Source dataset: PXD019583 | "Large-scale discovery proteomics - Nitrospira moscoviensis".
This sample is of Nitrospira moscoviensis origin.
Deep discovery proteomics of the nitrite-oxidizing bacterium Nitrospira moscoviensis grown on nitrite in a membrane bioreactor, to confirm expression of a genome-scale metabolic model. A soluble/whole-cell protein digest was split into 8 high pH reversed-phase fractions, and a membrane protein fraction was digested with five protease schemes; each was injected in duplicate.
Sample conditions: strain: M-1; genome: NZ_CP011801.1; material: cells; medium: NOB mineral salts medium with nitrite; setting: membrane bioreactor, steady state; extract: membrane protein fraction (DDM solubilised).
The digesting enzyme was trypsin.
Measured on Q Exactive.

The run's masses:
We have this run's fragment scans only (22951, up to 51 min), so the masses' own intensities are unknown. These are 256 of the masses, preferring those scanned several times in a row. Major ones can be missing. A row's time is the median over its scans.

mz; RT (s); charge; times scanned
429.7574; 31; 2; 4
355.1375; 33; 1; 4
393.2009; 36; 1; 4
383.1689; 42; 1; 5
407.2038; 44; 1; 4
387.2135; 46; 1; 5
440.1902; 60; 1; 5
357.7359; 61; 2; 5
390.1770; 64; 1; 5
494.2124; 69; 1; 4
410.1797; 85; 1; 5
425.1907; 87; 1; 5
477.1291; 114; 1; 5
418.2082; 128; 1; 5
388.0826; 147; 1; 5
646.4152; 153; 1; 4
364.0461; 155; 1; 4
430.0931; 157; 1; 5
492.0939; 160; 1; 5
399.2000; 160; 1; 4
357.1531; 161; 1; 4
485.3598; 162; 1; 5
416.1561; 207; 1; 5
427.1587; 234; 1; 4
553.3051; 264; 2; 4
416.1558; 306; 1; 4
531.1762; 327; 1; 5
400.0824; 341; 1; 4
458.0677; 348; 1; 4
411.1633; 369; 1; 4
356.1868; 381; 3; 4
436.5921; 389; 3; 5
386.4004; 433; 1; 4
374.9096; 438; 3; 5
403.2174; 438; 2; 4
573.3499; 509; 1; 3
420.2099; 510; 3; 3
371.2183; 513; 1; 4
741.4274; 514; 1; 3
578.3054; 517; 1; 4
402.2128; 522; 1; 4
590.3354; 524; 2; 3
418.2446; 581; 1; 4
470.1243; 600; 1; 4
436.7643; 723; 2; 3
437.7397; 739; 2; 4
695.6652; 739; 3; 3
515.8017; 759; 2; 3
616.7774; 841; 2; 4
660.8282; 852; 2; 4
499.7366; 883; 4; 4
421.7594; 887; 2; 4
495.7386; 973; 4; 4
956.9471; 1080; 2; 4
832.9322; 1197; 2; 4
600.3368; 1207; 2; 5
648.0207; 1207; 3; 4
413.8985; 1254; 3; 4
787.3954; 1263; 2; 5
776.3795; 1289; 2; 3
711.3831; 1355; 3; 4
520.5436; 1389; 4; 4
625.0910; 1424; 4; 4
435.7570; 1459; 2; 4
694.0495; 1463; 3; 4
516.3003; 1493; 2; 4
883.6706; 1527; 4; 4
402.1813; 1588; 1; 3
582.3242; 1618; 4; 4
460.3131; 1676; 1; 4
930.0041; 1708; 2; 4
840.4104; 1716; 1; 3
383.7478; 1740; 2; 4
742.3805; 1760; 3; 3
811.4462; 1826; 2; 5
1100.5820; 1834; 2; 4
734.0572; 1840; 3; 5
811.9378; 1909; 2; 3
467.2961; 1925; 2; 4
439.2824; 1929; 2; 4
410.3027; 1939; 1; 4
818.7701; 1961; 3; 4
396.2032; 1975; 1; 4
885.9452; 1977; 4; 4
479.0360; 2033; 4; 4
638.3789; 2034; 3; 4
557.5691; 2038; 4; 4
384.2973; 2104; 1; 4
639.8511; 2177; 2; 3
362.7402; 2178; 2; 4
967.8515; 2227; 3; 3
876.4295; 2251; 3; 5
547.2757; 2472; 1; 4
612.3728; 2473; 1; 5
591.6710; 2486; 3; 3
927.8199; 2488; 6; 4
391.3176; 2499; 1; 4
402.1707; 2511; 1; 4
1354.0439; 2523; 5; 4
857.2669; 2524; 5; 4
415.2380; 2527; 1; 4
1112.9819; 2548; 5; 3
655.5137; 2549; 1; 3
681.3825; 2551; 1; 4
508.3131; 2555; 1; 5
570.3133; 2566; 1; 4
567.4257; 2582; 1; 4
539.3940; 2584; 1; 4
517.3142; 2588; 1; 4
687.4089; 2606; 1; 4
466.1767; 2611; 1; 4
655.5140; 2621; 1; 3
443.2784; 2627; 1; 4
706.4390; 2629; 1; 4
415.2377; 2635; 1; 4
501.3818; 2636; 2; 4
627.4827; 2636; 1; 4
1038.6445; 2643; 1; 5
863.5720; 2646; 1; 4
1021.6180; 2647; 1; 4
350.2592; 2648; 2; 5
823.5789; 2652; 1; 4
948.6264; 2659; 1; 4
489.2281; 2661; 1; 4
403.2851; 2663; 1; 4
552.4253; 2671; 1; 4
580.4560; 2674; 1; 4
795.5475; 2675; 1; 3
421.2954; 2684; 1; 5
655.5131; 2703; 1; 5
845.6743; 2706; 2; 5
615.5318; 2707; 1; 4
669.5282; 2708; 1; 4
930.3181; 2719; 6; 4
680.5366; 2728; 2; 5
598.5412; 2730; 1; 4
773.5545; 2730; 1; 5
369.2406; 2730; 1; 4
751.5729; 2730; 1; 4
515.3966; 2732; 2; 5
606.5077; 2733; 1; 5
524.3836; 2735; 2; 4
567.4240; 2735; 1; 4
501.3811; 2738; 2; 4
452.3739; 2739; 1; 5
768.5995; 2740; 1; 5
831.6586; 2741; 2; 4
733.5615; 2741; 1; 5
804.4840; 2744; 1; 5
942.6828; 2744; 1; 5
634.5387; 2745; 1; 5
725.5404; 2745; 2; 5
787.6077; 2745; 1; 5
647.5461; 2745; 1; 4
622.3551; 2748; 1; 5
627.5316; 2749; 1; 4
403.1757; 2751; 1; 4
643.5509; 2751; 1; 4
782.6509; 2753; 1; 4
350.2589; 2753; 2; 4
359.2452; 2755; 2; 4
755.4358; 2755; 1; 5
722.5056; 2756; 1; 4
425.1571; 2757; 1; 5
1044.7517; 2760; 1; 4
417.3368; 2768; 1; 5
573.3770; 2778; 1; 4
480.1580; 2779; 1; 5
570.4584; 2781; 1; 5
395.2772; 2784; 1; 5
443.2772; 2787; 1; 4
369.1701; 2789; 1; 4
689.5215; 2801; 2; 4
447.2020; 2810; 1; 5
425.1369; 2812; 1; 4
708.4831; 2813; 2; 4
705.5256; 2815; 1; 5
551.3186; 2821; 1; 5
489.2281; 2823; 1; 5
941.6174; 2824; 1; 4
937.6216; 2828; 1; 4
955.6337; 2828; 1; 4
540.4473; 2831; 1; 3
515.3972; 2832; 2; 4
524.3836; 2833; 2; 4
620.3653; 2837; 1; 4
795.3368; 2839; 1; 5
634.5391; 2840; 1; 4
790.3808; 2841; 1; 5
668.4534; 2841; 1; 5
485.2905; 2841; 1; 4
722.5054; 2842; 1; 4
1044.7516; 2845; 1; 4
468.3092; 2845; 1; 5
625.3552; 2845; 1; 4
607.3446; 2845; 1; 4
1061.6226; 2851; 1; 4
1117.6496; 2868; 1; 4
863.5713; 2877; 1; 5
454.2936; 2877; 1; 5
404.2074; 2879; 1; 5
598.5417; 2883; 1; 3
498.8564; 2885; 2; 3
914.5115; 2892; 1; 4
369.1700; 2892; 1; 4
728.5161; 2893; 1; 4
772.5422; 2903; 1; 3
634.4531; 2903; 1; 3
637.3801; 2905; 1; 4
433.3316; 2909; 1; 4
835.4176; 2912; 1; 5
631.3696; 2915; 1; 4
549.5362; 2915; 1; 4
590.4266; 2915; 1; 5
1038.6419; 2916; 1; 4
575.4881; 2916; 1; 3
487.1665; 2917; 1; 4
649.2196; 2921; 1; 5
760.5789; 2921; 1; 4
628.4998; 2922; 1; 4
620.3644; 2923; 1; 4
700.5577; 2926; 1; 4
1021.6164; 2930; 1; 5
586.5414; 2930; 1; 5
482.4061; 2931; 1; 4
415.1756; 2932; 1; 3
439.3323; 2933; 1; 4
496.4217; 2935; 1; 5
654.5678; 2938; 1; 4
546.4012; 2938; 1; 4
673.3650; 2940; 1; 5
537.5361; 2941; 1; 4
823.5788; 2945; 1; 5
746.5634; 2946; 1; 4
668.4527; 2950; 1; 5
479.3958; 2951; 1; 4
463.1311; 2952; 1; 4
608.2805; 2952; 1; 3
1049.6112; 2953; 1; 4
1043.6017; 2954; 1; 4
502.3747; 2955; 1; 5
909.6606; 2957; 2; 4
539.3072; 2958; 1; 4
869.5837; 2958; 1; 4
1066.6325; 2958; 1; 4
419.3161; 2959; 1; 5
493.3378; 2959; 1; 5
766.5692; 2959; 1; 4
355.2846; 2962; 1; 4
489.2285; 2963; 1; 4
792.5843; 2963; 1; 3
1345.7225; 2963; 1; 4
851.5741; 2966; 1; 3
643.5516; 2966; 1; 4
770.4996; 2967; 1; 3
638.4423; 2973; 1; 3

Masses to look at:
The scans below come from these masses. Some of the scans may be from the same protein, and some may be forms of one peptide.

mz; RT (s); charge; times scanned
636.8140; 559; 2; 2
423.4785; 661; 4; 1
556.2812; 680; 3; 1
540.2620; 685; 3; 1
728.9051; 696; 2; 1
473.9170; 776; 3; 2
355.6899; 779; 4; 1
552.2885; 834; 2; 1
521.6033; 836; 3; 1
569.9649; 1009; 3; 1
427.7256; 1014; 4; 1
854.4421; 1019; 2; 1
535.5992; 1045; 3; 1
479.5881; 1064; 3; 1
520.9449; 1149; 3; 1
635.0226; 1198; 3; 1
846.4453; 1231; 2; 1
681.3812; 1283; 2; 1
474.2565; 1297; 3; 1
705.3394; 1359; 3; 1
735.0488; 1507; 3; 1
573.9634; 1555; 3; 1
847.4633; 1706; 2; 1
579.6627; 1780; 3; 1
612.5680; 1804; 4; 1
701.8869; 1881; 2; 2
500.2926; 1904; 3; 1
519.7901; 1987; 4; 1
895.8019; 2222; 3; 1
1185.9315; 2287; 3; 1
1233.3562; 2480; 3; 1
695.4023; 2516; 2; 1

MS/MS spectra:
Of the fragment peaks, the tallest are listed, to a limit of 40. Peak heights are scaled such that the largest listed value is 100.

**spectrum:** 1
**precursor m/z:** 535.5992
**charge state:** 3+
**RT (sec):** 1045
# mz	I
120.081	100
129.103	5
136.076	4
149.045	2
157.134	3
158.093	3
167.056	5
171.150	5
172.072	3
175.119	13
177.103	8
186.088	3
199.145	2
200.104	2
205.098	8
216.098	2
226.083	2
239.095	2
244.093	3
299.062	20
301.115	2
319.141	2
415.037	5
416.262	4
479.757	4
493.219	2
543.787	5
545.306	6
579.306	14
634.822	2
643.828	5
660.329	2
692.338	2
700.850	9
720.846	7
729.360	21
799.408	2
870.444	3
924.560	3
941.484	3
Likeliest peptide: FGNEAQAARDELQR
Match probability: 99%
Next best: none in contention
Annotation: immonium F 120.081, y1-NH3 158.093, int. GN 172.072, y1 175.119, a2 177.103, int. AQ 200.104, b2 205.098, int. NE-CO 216.098, int. NE-H2O 226.083, int. NE 244.093, int. GNE 301.115, b3 319.141, y3 416.262, y8(2+) 479.757, y9(2+) 543.787, y4 545.306, y10(2+) 579.306, y11-H2O(2+) 634.822, y11(2+) 643.828, y5 660.329, y12-NH3(2+) 692.338, y12(2+) 700.850, y13-NH3(2+) 720.846, y13(2+) 729.360, y6-NH3 799.408, y7-NH3 870.444, y8-NH3 941.484

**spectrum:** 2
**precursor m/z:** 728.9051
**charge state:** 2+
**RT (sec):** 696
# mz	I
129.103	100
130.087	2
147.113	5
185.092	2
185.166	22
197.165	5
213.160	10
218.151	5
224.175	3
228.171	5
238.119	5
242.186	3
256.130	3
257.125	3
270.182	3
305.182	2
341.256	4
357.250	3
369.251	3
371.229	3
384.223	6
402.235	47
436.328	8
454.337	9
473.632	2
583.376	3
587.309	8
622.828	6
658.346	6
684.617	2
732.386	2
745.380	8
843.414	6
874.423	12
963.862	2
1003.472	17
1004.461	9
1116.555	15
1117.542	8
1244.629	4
Likeliest peptide: LVKLEESAGQPSAK
Match probability: 99%
Next best: none in contention
Annotation: y1-H2O 129.103, y1-NH3 130.087, y1 147.113, int. PS 185.092, a2 185.166, b2 213.160, y2 218.151, int. VK 228.171, int. PSA-H2O 238.119, int. KL 242.186, int. PSA 256.130, int. AGQ 257.125, y3 305.182, b3 341.256, int. KLE 371.229, y4-H2O 384.223, y4 402.235, b4-H2O 436.328, b4 454.337, b5 583.376, y6 587.309, y12(2+) 622.828, y7 658.346, y8 745.380, y9 874.423, y10 1003.472, y11 1116.555, y12 1244.629

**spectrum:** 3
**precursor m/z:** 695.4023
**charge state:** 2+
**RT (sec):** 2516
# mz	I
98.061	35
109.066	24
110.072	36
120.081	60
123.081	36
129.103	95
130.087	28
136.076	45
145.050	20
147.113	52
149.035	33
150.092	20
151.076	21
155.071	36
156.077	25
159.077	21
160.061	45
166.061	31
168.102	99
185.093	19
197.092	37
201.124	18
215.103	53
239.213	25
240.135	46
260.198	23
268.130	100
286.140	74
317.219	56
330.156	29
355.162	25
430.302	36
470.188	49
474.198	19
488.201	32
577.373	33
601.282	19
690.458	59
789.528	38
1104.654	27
Likeliest peptide: (fo)-VSASDLVLFLGLK
Match probability: 90%
Next best: none in contention
Annotation: immonium F 120.081, y1-H2O 129.103, y1-NH3 130.087, y1 147.113, int. SA 159.077, b2-H2O 197.092, b2 215.103, y2 260.198, b3-H2O 268.130, b3 286.140, y3 317.219, b4-H2O 355.162, y4 430.302, b5-H2O 470.188, b5 488.201, y5 577.373, b6 601.282, y6 690.458, y7 789.528, y10 1104.654

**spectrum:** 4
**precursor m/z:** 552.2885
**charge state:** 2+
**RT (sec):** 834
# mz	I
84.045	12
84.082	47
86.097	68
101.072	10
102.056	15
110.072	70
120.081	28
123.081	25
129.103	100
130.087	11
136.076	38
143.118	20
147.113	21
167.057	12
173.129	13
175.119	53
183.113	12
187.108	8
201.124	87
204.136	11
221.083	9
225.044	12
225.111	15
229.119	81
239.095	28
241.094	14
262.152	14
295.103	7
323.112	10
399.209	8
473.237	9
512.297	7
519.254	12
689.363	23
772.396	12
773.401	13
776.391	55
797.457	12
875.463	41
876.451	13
Likeliest peptide: VEVSGLQTDR
Match probability: 99%
Next best: none in contention
Annotation: immonium E-H2O 84.045, immonium L/I 86.097, immonium Q 101.072, immonium E 102.056, y1 175.119, a2 201.124, b2 229.119, y4 519.254, y6 689.363, y7 776.391, y8 875.463

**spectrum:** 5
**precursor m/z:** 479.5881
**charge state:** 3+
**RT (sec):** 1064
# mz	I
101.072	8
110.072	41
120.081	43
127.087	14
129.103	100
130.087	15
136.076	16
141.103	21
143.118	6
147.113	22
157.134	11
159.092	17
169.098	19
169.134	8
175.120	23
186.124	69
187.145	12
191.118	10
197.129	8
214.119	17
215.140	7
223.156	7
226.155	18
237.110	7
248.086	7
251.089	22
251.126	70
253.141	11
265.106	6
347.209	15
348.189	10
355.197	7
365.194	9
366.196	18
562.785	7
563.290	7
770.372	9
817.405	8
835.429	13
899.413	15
Likeliest peptide: NVVPKETFDM(ox)IK
Match probability: 90%
Next best: none in contention
Annotation: immonium F 120.081, y1-H2O 129.103, y1-NH3 130.087, y1 147.113, a2 186.124, b2 214.119, int. PKE 355.197, y9(2+) 562.785, y9(2+) M+1 563.290, y6 770.372, y7 899.413

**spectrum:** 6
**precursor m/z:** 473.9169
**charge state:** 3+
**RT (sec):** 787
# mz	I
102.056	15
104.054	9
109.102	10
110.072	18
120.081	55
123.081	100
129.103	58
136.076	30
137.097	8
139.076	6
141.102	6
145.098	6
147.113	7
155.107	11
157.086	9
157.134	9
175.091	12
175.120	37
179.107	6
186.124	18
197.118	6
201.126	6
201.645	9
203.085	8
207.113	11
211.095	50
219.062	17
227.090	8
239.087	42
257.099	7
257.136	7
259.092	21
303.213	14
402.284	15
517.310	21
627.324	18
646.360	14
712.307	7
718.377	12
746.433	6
Likeliest peptide: NVRQEFEDVKR
Match probability: 99%
Next best: none in contention
Annotation: immonium E 102.056, immonium F 120.081, y1 175.120, a2 186.124, y3(2+) 201.645, y2 303.213, y3 402.284, y4 517.310, b5 627.324, y5 646.360

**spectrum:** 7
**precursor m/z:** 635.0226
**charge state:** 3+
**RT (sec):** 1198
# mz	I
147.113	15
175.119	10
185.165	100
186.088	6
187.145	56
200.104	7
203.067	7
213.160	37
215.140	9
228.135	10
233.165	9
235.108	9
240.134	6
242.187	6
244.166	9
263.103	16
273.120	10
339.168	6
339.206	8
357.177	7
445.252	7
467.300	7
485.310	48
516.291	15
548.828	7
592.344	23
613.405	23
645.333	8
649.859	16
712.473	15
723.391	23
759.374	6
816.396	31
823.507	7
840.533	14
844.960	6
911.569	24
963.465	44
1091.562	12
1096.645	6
Likeliest peptide: TLKELNLKFGNEAQAAR
Match probability: 99%
Next best: none in contention
Annotation: y1 175.119, a2 187.145, b2 215.140, int. ELN-H2O 339.168, int. ELN 357.177, y4 445.252, y5 516.291, y6 645.333, y7 759.374, y8 816.396, y15(2+) 844.960, y9 963.465, y10 1091.562

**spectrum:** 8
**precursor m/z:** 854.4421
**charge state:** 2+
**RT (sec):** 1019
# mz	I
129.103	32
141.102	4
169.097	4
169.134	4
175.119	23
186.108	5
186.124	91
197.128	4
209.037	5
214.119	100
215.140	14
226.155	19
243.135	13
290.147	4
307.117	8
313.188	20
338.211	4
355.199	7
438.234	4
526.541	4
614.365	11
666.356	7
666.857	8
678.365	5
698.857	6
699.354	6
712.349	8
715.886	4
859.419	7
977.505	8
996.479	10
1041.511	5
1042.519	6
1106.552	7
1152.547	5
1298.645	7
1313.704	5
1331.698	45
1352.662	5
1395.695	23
Likeliest peptide: NVVPKETFDM(ox)IKDR
Match probability: 99%
Next best: none in contention
Annotation: int. VP-CO 169.134, y1 175.119, a2 186.124, int. VP 197.128, b2 214.119, int. PK 226.155, y2 290.147, b3 313.188, int. PKE 355.199, y5-CH4SO 614.365, y5 678.365, y8-CH4SO 977.505, y8 1041.511, y8 M+1 1042.519, y9-CH4SO 1106.552, y9-H2O 1152.547, y10 1298.645, y11-CH4SO 1331.698, y11 1395.695

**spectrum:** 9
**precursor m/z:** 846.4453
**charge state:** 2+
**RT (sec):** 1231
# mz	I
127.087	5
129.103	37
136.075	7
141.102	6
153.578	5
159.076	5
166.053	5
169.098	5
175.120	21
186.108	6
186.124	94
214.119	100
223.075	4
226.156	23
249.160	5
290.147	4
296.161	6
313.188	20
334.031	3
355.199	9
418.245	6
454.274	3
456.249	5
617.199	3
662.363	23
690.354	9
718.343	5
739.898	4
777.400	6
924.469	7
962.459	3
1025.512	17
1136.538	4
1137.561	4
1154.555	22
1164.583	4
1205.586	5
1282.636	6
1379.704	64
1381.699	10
Relative to scan 8, this peptide measures about 15.99 Da lighter. The peaks in common include that scan's b2, b3, y1 and y2. Shifted by that mass: scan 8's y5 to 662.363, y8 to 1025.512, y10 to 1282.636, y11 to 1379.704.
Likeliest peptide: NVVPKETFDMIKDR
Match probability: 99%
Next best: none in contention
Annotation: y1 175.120, a2 186.124, b2 214.119, int. PK 226.156, y2 290.147, b3-NH3 296.161, b3 313.188, int. PKE 355.199, y3 418.245, int. PKET 456.249, y5 662.363, y11(2+) 690.354, int. PKETFD 718.343, y12(2+) 739.898, y6 777.400, y7 924.469, y8 1025.512, y9-H2O 1136.538, y9 1154.555, y10 1282.636, y11 1379.704

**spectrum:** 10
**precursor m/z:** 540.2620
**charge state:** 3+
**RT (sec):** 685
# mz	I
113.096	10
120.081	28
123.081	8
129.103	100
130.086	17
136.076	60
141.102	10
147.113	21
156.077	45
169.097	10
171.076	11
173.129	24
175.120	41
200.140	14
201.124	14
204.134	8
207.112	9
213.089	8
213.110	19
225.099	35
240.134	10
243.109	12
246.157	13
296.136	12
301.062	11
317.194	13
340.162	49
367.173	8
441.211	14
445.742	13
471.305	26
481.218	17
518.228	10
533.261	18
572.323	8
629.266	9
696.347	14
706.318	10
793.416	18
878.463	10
Likeliest peptide: SHAAGGM(ox)TPPAALTPSH
Match probability: 99%
Next best: none in contention
Annotation: y1 156.077, b2 225.099, int. PAA 240.134, y2 243.109, b3 296.136, y3 340.162, b4 367.173, y4 441.211, y9(2+) 445.742, b6 481.218, y8 793.416

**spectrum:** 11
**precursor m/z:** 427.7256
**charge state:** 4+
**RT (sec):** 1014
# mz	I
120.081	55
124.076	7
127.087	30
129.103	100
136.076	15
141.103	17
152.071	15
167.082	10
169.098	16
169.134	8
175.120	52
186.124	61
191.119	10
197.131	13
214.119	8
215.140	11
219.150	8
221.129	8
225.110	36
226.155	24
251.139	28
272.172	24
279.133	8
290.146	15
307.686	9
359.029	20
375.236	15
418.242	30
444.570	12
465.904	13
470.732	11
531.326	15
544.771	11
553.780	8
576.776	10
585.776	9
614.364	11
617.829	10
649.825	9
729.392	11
The same neutral mass as scan 8, at another charge and at about the same time. Shared peaks include that scan's b2, y1 and y2.
Likeliest peptide: NVVPKETFDM(ox)IKDR
Match probability: 99%
Next best: none in contention
Annotation: immonium F 120.081, y1 175.120, a2 186.124, b2 214.119, y2 290.146, y3 418.242, y11(3+) 465.904, y7(2+) 470.732, y4 531.326, y9-CH4SO(2+) 553.780, y9-H2O(2+) 576.776, y9(2+) 585.776, y5-CH4SO 614.364, y10-CH4SO(2+) 617.829, y10(2+) 649.825, y6-CH4SO 729.392

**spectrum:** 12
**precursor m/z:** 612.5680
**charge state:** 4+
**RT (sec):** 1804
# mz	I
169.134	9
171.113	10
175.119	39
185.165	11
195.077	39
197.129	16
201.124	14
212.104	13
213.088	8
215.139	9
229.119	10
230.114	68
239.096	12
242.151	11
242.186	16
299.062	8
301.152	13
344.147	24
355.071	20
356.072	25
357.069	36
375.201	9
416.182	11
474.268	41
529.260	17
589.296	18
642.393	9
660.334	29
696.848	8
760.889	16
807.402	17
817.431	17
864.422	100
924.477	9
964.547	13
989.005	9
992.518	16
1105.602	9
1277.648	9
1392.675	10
Likeliest peptide: TQAAVEDVLKDGDLKGFADVAER
Match probability: 99%
Next best: none in contention
Annotation: int. AV 171.113, y1 175.119, int. VE-CO 201.124, b2-H2O 212.104, b2-NH3 213.088, int. VE 229.119, b2 230.114, int. AAV 242.151, int. LK 242.186, b3 301.152, int. VED 344.147, y3 375.201, int. KDGD 416.182, y4 474.268, y5 589.296, y6 660.334, y13(2+) 696.848, y14(2+) 760.889, y7 807.402, y15(2+) 817.431, y8 864.422, y17(2+) 924.477, y18(2+) 989.005, y9 992.518, y10 1105.602, y12 1277.648, y13 1392.675

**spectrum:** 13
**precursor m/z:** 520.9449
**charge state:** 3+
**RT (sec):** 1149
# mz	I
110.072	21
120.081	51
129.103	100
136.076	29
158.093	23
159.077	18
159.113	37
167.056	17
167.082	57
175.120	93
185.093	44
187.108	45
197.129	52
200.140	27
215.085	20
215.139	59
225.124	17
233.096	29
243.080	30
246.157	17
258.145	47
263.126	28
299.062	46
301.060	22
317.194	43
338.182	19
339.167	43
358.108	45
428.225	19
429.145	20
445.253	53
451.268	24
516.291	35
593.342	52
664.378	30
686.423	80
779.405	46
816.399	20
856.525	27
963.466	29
Against scan 7, this peptide measures about 342.23 Da lighter. The peaks in common include that scan's y1, y4, y5, y8 and y9.
Likeliest peptide: ELNLKFGNEAQAAR
Match probability: 99%
Next best: none in contention
Annotation: immonium F 120.081, y1-NH3 158.093, y1 175.120, a2 215.139, b2-H2O 225.124, y2 246.157, y3 317.194, b3-H2O 339.167, y4-NH3 428.225, y4 445.253, y5 516.291, y8 816.399, y9 963.466
Probably co-isolated: EMDAAALYR (2+, m/z 520.25): y2 338.182, y3 451.268, y5 593.342, y6 664.378, y7 779.405

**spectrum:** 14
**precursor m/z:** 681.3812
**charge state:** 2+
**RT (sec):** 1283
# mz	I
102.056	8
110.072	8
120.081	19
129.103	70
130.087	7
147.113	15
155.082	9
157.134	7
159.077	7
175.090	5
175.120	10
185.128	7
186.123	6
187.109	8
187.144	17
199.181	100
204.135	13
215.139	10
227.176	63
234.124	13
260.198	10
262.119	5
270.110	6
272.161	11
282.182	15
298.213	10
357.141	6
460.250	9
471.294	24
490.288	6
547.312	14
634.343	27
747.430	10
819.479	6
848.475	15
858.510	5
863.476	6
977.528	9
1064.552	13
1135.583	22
Likeliest peptide: LLASETISGTELK
Match probability: 99%
Next best: none in contention
Annotation: immonium E 102.056, y1-H2O 129.103, y1-NH3 130.087, y1 147.113, int. LA-CO 157.134, int. AS 159.077, int. LA 185.128, int. TI-CO 187.144, a2 199.181, int. TI 215.139, b2 227.176, y2 260.198, int. LAS 272.161, b3 298.213, y4 490.288, y5 547.312, y6 634.343, y7 747.430, y8 848.475, y9 977.528, y10 1064.552, y11 1135.583

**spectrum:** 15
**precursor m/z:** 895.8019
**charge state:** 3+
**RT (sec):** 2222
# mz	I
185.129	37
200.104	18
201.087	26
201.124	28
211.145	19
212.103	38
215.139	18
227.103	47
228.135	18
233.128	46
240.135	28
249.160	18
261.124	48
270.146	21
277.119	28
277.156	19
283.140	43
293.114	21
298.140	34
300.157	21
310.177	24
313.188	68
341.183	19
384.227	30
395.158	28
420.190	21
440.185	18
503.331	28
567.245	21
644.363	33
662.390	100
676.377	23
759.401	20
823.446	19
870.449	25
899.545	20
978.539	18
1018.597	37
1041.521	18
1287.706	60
Likeliest peptide: AIQAFEYLVAEYPGN(deam)EKVPAALYK
Match probability: 90%
Next best: none in contention
Annotation: b2 185.129, int. PAA 240.135, int. VAE 300.157, y2 310.177, b3 313.188, b4 384.227, int. FEY 440.185, y12(2+) 644.363, y6 662.390, y9 1018.597, y12 1287.706

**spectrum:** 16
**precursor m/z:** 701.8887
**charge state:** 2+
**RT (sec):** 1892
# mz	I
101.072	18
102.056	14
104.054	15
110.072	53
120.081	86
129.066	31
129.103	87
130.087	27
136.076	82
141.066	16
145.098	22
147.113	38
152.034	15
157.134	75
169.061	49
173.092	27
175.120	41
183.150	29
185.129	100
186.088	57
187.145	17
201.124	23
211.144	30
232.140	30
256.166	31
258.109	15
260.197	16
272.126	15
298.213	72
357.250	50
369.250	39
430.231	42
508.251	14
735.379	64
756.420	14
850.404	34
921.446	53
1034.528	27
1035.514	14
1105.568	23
Likeliest peptide: AILALADGAVFEGR
Match probability: 99%
Next best: none in contention
Annotation: int. GA-CO 101.072, immonium E 102.056, immonium F 120.081, int. GA 129.066, a2 157.134, y1 175.120, b2 185.129, y2 232.140, int. ALA 256.166, b3 298.213, b4 369.250, y4 508.251, y7 735.379, y8 850.404, y9 921.446, y10 1034.528, y11 1105.568

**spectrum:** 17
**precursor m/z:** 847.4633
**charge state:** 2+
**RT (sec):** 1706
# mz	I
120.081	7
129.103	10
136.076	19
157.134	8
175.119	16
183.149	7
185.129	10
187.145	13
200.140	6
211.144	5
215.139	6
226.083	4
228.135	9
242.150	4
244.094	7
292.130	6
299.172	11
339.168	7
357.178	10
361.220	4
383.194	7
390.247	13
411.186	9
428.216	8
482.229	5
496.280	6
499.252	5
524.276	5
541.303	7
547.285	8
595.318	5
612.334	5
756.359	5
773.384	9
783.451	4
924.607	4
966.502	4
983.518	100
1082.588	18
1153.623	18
Likeliest peptide: ALENLAVPLPEGESVR
Match probability: 99%
Next best: none in contention
Annotation: a2 157.134, y1 175.119, int. PL-CO 183.149, b2 185.129, int. NL-CO 200.140, int. PL 211.144, int. EN-H2O 226.083, int. NL 228.135, int. EN 244.094, int. NLA 299.172, int. LEN-H2O 339.168, int. LEN 357.178, y3 361.220, b4-NH3 411.186, b4 428.216, b5-NH3 524.276, b5 541.303, y5 547.285, b6 612.334, y7-NH3 756.359, y7 773.384, y9 983.518, y10 1082.588, y11 1153.623

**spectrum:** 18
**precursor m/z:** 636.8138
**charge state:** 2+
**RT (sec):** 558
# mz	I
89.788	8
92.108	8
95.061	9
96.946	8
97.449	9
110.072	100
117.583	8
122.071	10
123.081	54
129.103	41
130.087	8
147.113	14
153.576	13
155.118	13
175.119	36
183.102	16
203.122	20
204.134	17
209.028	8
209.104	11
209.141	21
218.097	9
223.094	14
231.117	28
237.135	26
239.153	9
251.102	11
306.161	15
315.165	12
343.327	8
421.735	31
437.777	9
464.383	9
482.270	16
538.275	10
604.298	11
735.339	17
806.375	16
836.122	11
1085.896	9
Likeliest peptide: VMVHAMGTNQGK
Match probability: 99%
Next best: none in contention
Annotation: immonium H 110.072, y1-H2O 129.103, y1-NH3 130.087, y1 147.113, a2 203.122, y2 204.134, b2 231.117, y3-NH3 315.165, b5 538.275, y6 604.298, y7 735.339, y8 806.375

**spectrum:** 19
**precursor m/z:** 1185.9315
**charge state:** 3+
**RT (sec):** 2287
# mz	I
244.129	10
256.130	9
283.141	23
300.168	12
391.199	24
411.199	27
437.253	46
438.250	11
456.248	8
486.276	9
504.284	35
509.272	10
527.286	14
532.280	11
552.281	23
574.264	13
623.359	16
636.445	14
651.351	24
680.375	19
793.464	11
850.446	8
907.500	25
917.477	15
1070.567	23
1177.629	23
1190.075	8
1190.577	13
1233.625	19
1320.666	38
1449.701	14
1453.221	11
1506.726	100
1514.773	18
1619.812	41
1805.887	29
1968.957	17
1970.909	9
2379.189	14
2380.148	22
Likeliest peptide: FIKDFPGTSLAPNAQYWLGESYYNLKDYVR
Match probability: 99%
Next best: none in contention
Annotation: b4-NH3(2+) 244.129, int. PGT 256.130, int. APN 283.141, int. KDF 391.199, int. PNAQ 411.199, y3 437.253, int. PGTSL 456.248, b4-H2O 486.276, b4 504.284, int. PGTSLA 527.286, y4 552.281, int. PNAQY 574.264, a5 623.359, b5 651.351, y5 680.375, y6 793.464, y7 907.500, y8 1070.567, b11 1177.629, y19(2+) 1190.075, y19(2+) M+1 1190.577, y9 1233.625, y10 1320.666, y11 1449.701, y25(2+) 1453.221, y12 1506.726, y13 1619.812, y14 1805.887, y15 1968.957

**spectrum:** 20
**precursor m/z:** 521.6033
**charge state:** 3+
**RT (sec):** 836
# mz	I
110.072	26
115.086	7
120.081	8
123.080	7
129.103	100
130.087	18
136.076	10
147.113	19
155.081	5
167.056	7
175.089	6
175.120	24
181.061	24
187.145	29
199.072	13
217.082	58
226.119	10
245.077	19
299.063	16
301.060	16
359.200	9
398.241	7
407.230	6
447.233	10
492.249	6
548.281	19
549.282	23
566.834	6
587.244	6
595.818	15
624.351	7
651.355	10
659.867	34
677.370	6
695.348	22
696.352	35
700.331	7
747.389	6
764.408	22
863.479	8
Likeliest peptide: DEADRIVSNRPYK
Match probability: 99%
Next best: none in contention
Annotation: y1-H2O 129.103, y1-NH3 130.087, immonium Y 136.076, y1 147.113, a2 217.082, b2 245.077, y3 407.230, y9(2+) 566.834, b5 587.244, y10(2+) 624.351, y11-NH3(2+) 651.355, y11(2+) 659.867, y5 677.370, b6 700.331, y6 764.408, y7 863.479

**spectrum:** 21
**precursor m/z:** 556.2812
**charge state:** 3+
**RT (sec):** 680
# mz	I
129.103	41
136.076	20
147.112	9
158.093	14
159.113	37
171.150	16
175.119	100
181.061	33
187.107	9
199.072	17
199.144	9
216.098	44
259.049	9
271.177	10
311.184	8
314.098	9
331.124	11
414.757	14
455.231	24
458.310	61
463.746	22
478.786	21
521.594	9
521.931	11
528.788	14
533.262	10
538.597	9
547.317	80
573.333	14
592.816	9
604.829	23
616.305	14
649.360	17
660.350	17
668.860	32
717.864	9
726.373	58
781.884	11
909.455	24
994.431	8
Likeliest peptide: SQDQDHQRVDAVLR
Match probability: 99%
Next best: none in contention
Annotation: y1-NH3 158.093, y1 175.119, b2-NH3 199.072, b2 216.098, y2-NH3 271.177, b3-NH3 314.098, b3 331.124, y7(2+) 414.757, y4 458.310, y8(2+) 478.786, y9(2+) 547.317, y5 573.333, y10(2+) 604.829, y11-NH3(2+) 660.350, y11(2+) 668.860, y12-NH3(2+) 717.864, y12(2+) 726.373, y13-NH3(2+) 781.884

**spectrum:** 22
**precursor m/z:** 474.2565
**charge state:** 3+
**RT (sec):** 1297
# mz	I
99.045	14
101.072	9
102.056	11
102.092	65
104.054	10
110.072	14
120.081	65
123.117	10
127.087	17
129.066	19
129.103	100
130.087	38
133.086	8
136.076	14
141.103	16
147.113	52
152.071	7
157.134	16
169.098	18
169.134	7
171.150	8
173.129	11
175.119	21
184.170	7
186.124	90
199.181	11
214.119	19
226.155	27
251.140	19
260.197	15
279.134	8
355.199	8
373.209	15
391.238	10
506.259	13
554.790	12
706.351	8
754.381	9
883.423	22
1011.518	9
Relative to scan 5, the neutral mass is about 15.99 Da lighter. Shared peaks include scan 5's b2 and y1. Shifted by that mass, divided by the ion's charge: that scan's y6 to 754.381, y7 to 883.423, y9(2+) to 554.790.
Likeliest peptide: NVVPKETFDMIK
Match probability: 99%
Next best: none in contention
Annotation: immonium E 102.056, immonium M 104.054, immonium F 120.081, y1-H2O 129.103, y1-NH3 130.087, y1 147.113, a2 186.124, b2 214.119, int. PK 226.155, y2 260.197, int. PKE 355.199, y3 391.238, int. KETF 506.259, y9(2+) 554.790, y6 754.381, y7 883.423, y8 1011.518

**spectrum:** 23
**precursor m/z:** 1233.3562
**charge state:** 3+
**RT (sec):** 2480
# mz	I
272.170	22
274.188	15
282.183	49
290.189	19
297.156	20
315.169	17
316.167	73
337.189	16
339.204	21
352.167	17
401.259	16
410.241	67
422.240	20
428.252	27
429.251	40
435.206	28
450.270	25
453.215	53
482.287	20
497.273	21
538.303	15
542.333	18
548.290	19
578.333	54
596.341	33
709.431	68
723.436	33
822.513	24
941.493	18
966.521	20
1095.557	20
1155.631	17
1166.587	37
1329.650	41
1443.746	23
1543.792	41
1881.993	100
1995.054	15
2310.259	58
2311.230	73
Likeliest peptide: TFFGIPAIQSVIIPFALPQLTLYAEQDQLAHVR picked at isotope +1
Match probability: 90%
Next best: none in contention
Annotation: y2 274.188, int. IPA 282.183, int. QSV-H2O 297.156, int. QSV 315.169, int. PFA 316.167, int. LPQ 339.204, int. FFG 352.167, int. PAIQ 410.241, int. IQSV 428.252, int. IPFA 429.251, b4-H2O 435.206, b4 453.215, y4 482.287, int. PAIQS 497.273, y9(2+) 548.290, y5-NH3 578.333, int. PAIQSV 596.341, y6 723.436, y16(2+) 941.493, y8 966.521, y9 1095.557, y20(2+) 1155.631, y10 1166.587, y11 1329.650, y13 1543.792, y16 1881.993, y17 1995.054, y20 2310.259

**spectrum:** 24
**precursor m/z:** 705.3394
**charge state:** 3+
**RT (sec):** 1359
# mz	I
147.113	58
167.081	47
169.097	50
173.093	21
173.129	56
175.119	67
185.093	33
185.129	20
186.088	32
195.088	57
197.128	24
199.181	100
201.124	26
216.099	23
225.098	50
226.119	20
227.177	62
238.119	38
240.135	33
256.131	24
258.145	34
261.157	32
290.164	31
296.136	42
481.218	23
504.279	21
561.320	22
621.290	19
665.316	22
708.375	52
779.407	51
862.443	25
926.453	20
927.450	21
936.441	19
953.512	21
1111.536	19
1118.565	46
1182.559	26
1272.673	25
Likeliest peptide: KYEEALSDAENAKM(ox)ELEK
Match probability: 60%
Next best: none in contention
Annotation: y1 147.113, y2-H2O 258.145, b5 621.290, y5 665.316, b8 936.441

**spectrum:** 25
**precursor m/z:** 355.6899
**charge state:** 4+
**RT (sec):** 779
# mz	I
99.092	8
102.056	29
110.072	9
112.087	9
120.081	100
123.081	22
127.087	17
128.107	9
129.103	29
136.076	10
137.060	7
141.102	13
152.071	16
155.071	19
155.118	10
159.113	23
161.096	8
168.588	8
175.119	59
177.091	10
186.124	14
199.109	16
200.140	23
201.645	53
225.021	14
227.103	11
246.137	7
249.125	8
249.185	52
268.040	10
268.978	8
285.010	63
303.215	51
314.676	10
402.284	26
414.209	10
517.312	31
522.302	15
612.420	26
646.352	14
The same neutral mass as scan 6, in a different charge state and at about the same time. Recurring here: scan 6's y1, y2, y3, y3(2+), y4 and y5.
Likeliest peptide: NVRQEFEDVKR
Match probability: 99%
Next best: none in contention
Annotation: immonium E 102.056, immonium R-NH3 112.087, immonium F 120.081, y1 175.119, a2 186.124, y3(2+) 201.645, y2 303.215, y5-H2O(2+) 314.676, y3 402.284, int. RQE 414.209, y4 517.312, y5 646.352

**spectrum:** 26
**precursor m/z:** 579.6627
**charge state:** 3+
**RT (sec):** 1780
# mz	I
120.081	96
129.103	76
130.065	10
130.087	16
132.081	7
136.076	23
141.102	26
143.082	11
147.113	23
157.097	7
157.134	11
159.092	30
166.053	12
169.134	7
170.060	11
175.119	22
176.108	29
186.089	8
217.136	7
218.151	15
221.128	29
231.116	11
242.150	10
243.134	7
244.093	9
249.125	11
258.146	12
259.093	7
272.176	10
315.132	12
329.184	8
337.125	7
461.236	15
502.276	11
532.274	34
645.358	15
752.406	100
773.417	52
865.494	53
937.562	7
Likeliest peptide: AAGIRPADLVGAIANEAK
Match probability: 99%
Next best: none in contention
Annotation: y1-H2O 129.103, y1-NH3 130.087, b2 143.082, y1 147.113, y2 218.151, int. AGI 242.150, int. ANE 315.132, y3-H2O 329.184, y4 461.236, y5 532.274, y6 645.358, b8 752.406, y8 773.417, b9 865.494

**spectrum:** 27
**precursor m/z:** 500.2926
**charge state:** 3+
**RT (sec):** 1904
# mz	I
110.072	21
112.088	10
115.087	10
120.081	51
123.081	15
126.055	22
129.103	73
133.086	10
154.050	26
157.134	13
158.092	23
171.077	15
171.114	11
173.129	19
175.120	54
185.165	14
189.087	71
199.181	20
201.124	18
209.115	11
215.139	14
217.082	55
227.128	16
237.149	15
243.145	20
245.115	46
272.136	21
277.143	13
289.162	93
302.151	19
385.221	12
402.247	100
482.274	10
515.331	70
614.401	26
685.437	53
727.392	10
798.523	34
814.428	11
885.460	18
Likeliest peptide: SELENKIAVLLGGR
Match probability: 99%
Next best: none in contention
Annotation: immonium R-NH3 112.088, y1-NH3 158.092, int. AV 171.114, y1 175.120, a2 189.087, b2 217.082, int. NK 243.145, y3-NH3 272.136, y3 289.162, y4-NH3 385.221, y4 402.247, y5 515.331, y6 614.401, y7 685.437, y8 798.523, b7 814.428

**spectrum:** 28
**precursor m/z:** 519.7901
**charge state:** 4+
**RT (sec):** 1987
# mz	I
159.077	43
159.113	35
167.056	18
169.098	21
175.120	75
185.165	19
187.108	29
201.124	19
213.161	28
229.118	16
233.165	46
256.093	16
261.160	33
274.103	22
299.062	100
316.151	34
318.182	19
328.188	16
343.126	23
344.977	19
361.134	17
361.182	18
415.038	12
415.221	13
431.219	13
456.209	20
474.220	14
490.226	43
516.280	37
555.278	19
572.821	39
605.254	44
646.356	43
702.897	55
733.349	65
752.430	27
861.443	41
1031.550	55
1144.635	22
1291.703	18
Likeliest peptide: VSASDLVLFLGLKKDEADR
Match probability: 99%
Next best: none in contention
Annotation: int. SA 159.077, a2 159.113, b2-H2O 169.098, y1 175.120, int. LV-CO 185.165, b2 187.108, int. DL-CO 201.124, int. LV 213.161, int. DL 229.118, int. LF-CO 233.165, int. ASD-H2O 256.093, int. LF 261.160, int. ASD 274.103, int. SDL 316.151, int. FLG 318.182, int. DLV 328.188, int. SASD 361.134, y3 361.182, int. SDLV 415.221, y4 490.226, y9(2+) 516.280, b6-H2O 555.278, y10(2+) 572.821, y5 605.254, y11(2+) 646.356, y12(2+) 702.897, y6 733.349, y13(2+) 752.430, y7 861.443, y9 1031.550, y10 1144.635, y11 1291.703

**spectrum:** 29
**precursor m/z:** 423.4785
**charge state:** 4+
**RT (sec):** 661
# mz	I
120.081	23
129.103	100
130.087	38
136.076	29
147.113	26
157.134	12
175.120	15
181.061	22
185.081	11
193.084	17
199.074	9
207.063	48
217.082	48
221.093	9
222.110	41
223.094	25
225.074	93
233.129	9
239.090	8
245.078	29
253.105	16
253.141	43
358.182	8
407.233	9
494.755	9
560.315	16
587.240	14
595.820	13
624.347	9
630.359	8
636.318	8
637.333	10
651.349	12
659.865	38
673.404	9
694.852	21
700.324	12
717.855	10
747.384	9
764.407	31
Against scan 20, this peptide measures about 128.10 Da heavier. The peaks in common include scan 20's y1, y3, y6, y10(2+) and y11(2+).
Likeliest peptide: KDEADRIVSNRPYK
Match probability: 90%
Next best: none in contention
Annotation: y1-H2O 129.103, y1-NH3 130.087, immonium Y 136.076, y1 147.113, int. SNR 358.182, y3 407.233, y10(2+) 624.347, y11-NH3(2+) 651.349, y11(2+) 659.865, y6-NH3 747.384, y6 764.407

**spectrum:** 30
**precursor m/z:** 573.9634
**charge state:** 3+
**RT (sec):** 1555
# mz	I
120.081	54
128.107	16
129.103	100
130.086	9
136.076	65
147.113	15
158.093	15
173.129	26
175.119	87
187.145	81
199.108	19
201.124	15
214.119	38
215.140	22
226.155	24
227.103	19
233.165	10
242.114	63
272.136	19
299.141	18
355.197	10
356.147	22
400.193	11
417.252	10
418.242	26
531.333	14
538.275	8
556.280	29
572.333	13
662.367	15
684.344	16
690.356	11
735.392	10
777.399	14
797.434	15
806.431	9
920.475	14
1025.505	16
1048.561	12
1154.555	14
Against scan 9, the neutral mass is about 27.99 Da heavier. Recurring here: that scan's y1, y3, y5, y6, y8, y9 and y11(2+). Shifted by that mass: that scan's b2 to 242.114.
Likeliest peptide: (fo)-NVVPKETFDMIKDR
Match probability: 85%
Next best: none in contention
Annotation: immonium F 120.081, y1-NH3 158.093, y1 175.119, a2 214.119, b2 242.114, y2-H2O 272.136, int. PKE 355.197, y3 418.242, y5 662.367, y11(2+) 690.356, y6 777.399, y8 1025.505, y9 1154.555

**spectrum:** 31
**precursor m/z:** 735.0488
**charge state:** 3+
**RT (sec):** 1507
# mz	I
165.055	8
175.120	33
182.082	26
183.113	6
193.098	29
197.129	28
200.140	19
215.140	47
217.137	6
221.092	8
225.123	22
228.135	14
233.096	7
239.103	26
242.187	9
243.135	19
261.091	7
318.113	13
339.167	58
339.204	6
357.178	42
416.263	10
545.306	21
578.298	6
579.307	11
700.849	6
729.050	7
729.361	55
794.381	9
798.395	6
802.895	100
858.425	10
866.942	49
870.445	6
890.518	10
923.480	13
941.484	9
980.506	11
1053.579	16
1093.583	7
Likeliest peptide: ELNLKFGNEAQAARDELQR picked at isotope +1
Match probability: 99%
Next best: none in contention
Annotation: y1 175.120, int. LN-CO 200.140, a2 215.140, b2-H2O 225.123, int. LN 228.135, int. LK 242.187, b2 243.135, b3-H2O 339.167, b3 357.178, y3 416.263, y4 545.306, y10(2+) 579.307, y12(2+) 700.849, y13(2+) 729.361, y14-NH3(2+) 794.381, y14(2+) 802.895, y15-NH3(2+) 858.425, y15(2+) 866.942, y7-NH3 870.445, y16(2+) 923.480, y8-NH3 941.484, y17(2+) 980.506

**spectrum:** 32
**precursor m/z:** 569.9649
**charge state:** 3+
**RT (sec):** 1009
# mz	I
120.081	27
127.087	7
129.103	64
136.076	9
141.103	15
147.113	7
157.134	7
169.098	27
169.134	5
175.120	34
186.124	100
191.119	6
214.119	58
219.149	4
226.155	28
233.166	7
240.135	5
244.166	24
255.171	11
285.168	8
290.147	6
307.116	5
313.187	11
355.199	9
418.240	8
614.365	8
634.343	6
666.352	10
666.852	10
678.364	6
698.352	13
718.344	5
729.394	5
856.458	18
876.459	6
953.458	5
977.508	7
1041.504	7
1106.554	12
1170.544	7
The same neutral mass as scan 11, at another charge and at about the same time. Shared peaks include scan 11's b2, y1, y2 and y3.
Likeliest peptide: NVVPKETFDM(ox)IKDR
Match probability: 99%
Next best: none in contention
Annotation: immonium F 120.081, y1 175.120, a2 186.124, b2 214.119, int. PK 226.155, y2 290.147, b3 313.187, int. PKE 355.199, y3 418.240, y5-CH4SO 614.365, y11-CH4SO(2+) 666.352, y11-CH4SO(2+) M+1 666.852, y5 678.364, y11(2+) 698.352, int. PKETFD 718.344, y6-CH4SO 729.394, y7-CH4SO 876.459, y8-CH4SO 977.508, y8 1041.504, y9-CH4SO 1106.554, y9 1170.544

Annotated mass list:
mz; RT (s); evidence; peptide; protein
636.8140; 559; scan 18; VMVHAMGTNQGK; Uncharacterized protein (A0A0K2GDK2)
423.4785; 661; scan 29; KDEADRIVSNRPYK; Uncharacterized protein (A0A0K2G8V4)
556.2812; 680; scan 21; SQDQDHQRVDAVLR; Putative Tol-Pal system protein YbgF (A0A0K2GGJ8)
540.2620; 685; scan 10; SHAAGGM(ox)TPPAALTPSH; Uncharacterized protein (A0A0K2G8V4)
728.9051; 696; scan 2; LVKLEESAGQPSAK; Putative Tol-Pal system protein YbgF (A0A0K2GGJ8)
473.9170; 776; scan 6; NVRQEFEDVKR; Uncharacterized protein (A0A0K2G8V4)
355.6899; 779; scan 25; NVRQEFEDVKR; Uncharacterized protein (A0A0K2G8V4)
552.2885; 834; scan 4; VEVSGLQTDR; Uncharacterized protein (A0A0K2GDK2)
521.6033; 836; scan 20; DEADRIVSNRPYK; Uncharacterized protein (A0A0K2G8V4)
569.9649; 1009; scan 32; NVVPKETFDM(ox)IKDR; Uncharacterized protein (A0A0K2G8V4)
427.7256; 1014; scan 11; NVVPKETFDM(ox)IKDR; Uncharacterized protein (A0A0K2G8V4)
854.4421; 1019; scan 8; NVVPKETFDM(ox)IKDR; Uncharacterized protein (A0A0K2G8V4)
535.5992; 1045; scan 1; FGNEAQAARDELQR; Uncharacterized protein (A0A0K2G8V4)
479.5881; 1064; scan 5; NVVPKETFDM(ox)IK; Uncharacterized protein (A0A0K2G8V4)
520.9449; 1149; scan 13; ELNLKFGNEAQAAR; Uncharacterized protein (A0A0K2G8V4)
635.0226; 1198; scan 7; TLKELNLKFGNEAQAAR; Uncharacterized protein (A0A0K2G8V4)
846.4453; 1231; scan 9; NVVPKETFDMIKDR; Uncharacterized protein (A0A0K2G8V4)
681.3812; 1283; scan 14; LLASETISGTELK; ftsH
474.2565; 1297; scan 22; NVVPKETFDMIK; Uncharacterized protein (A0A0K2G8V4)
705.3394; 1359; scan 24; KYEEALSDAENAKM(ox)ELEK (uncertain); Uncharacterized protein (A0A0K2G8V4), if the peptide is right
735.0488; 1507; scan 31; ELNLKFGNEAQAARDELQR picked at isotope +1; Uncharacterized protein (A0A0K2G8V4)
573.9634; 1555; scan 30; (fo)-NVVPKETFDMIKDR; Uncharacterized protein (A0A0K2G8V4)
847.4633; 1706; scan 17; ALENLAVPLPEGESVR; Uncharacterized protein (A0A0K2GDK2)
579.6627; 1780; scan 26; AAGIRPADLVGAIANEAK; deaD
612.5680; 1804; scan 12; TQAAVEDVLKDGDLKGFADVAER; deaD
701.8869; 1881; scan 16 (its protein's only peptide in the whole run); AILALADGAVFEGR; carA (rests on one peptide)
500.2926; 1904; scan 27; SELENKIAVLLGGR; ftsH
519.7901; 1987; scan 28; VSASDLVLFLGLKKDEADR; Uncharacterized protein (A0A0K2G8V4)
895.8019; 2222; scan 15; AIQAFEYLVAEYPGN(deam)EKVPAALYK; Putative Tol-Pal system protein YbgF (A0A0K2GGJ8)
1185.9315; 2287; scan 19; FIKDFPGTSLAPNAQYWLGESYYNLKDYVR; Putative Tol-Pal system protein YbgF (A0A0K2GGJ8)
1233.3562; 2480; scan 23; TFFGIPAIQSVIIPFALPQLTLYAEQDQLAHVR picked at isotope +1; Uncharacterized protein (A0A0K2GDK2)
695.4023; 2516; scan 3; (fo)-VSASDLVLFLGLK; Uncharacterized protein (A0A0K2G8V4)

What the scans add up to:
- Scans 1, 3, 5, 6, 7, 8, 9, 10, 11, 13, 20, 22, 25, 28, 29, 30, 31 and 32: 12 peptides of Uncharacterized protein (NITMOv2_0954, A0A0K2G8V4). These scans cover residues 55-76, 108-118, 138-154, 176-202 and 211-224 of its 229 residues. Scan 24 may belong here too.
- Scans 2, 15, 19 and 21: 4 peptides of Putative Tol-Pal system protein YbgF (NITMOv2_3693, A0A0K2GGJ8). These scans cover residues 46-59, 91-104 and 164-217 of its 259 residues.
- Scans 4, 17, 18 and 23: 4 peptides of Uncharacterized protein (NITMOv2_2506, A0A0K2GDK2). These scans cover residues 62-87 and 140-184 of its 230 residues.
- Scans 12 and 26: 2 peptides of DEAD-box ATP-dependent RNA helicase RhpA (deaD, A0A0K2GCU7). These scans cover residues 403-425 and 510-527 of its 576 residues.
- Scans 14 and 27: 2 peptides of ATP-dependent zinc metalloprotease FtsH (ftsH, A0A0K2GHB2). These scans cover residues 466-479 and 583-595 of its 601 residues.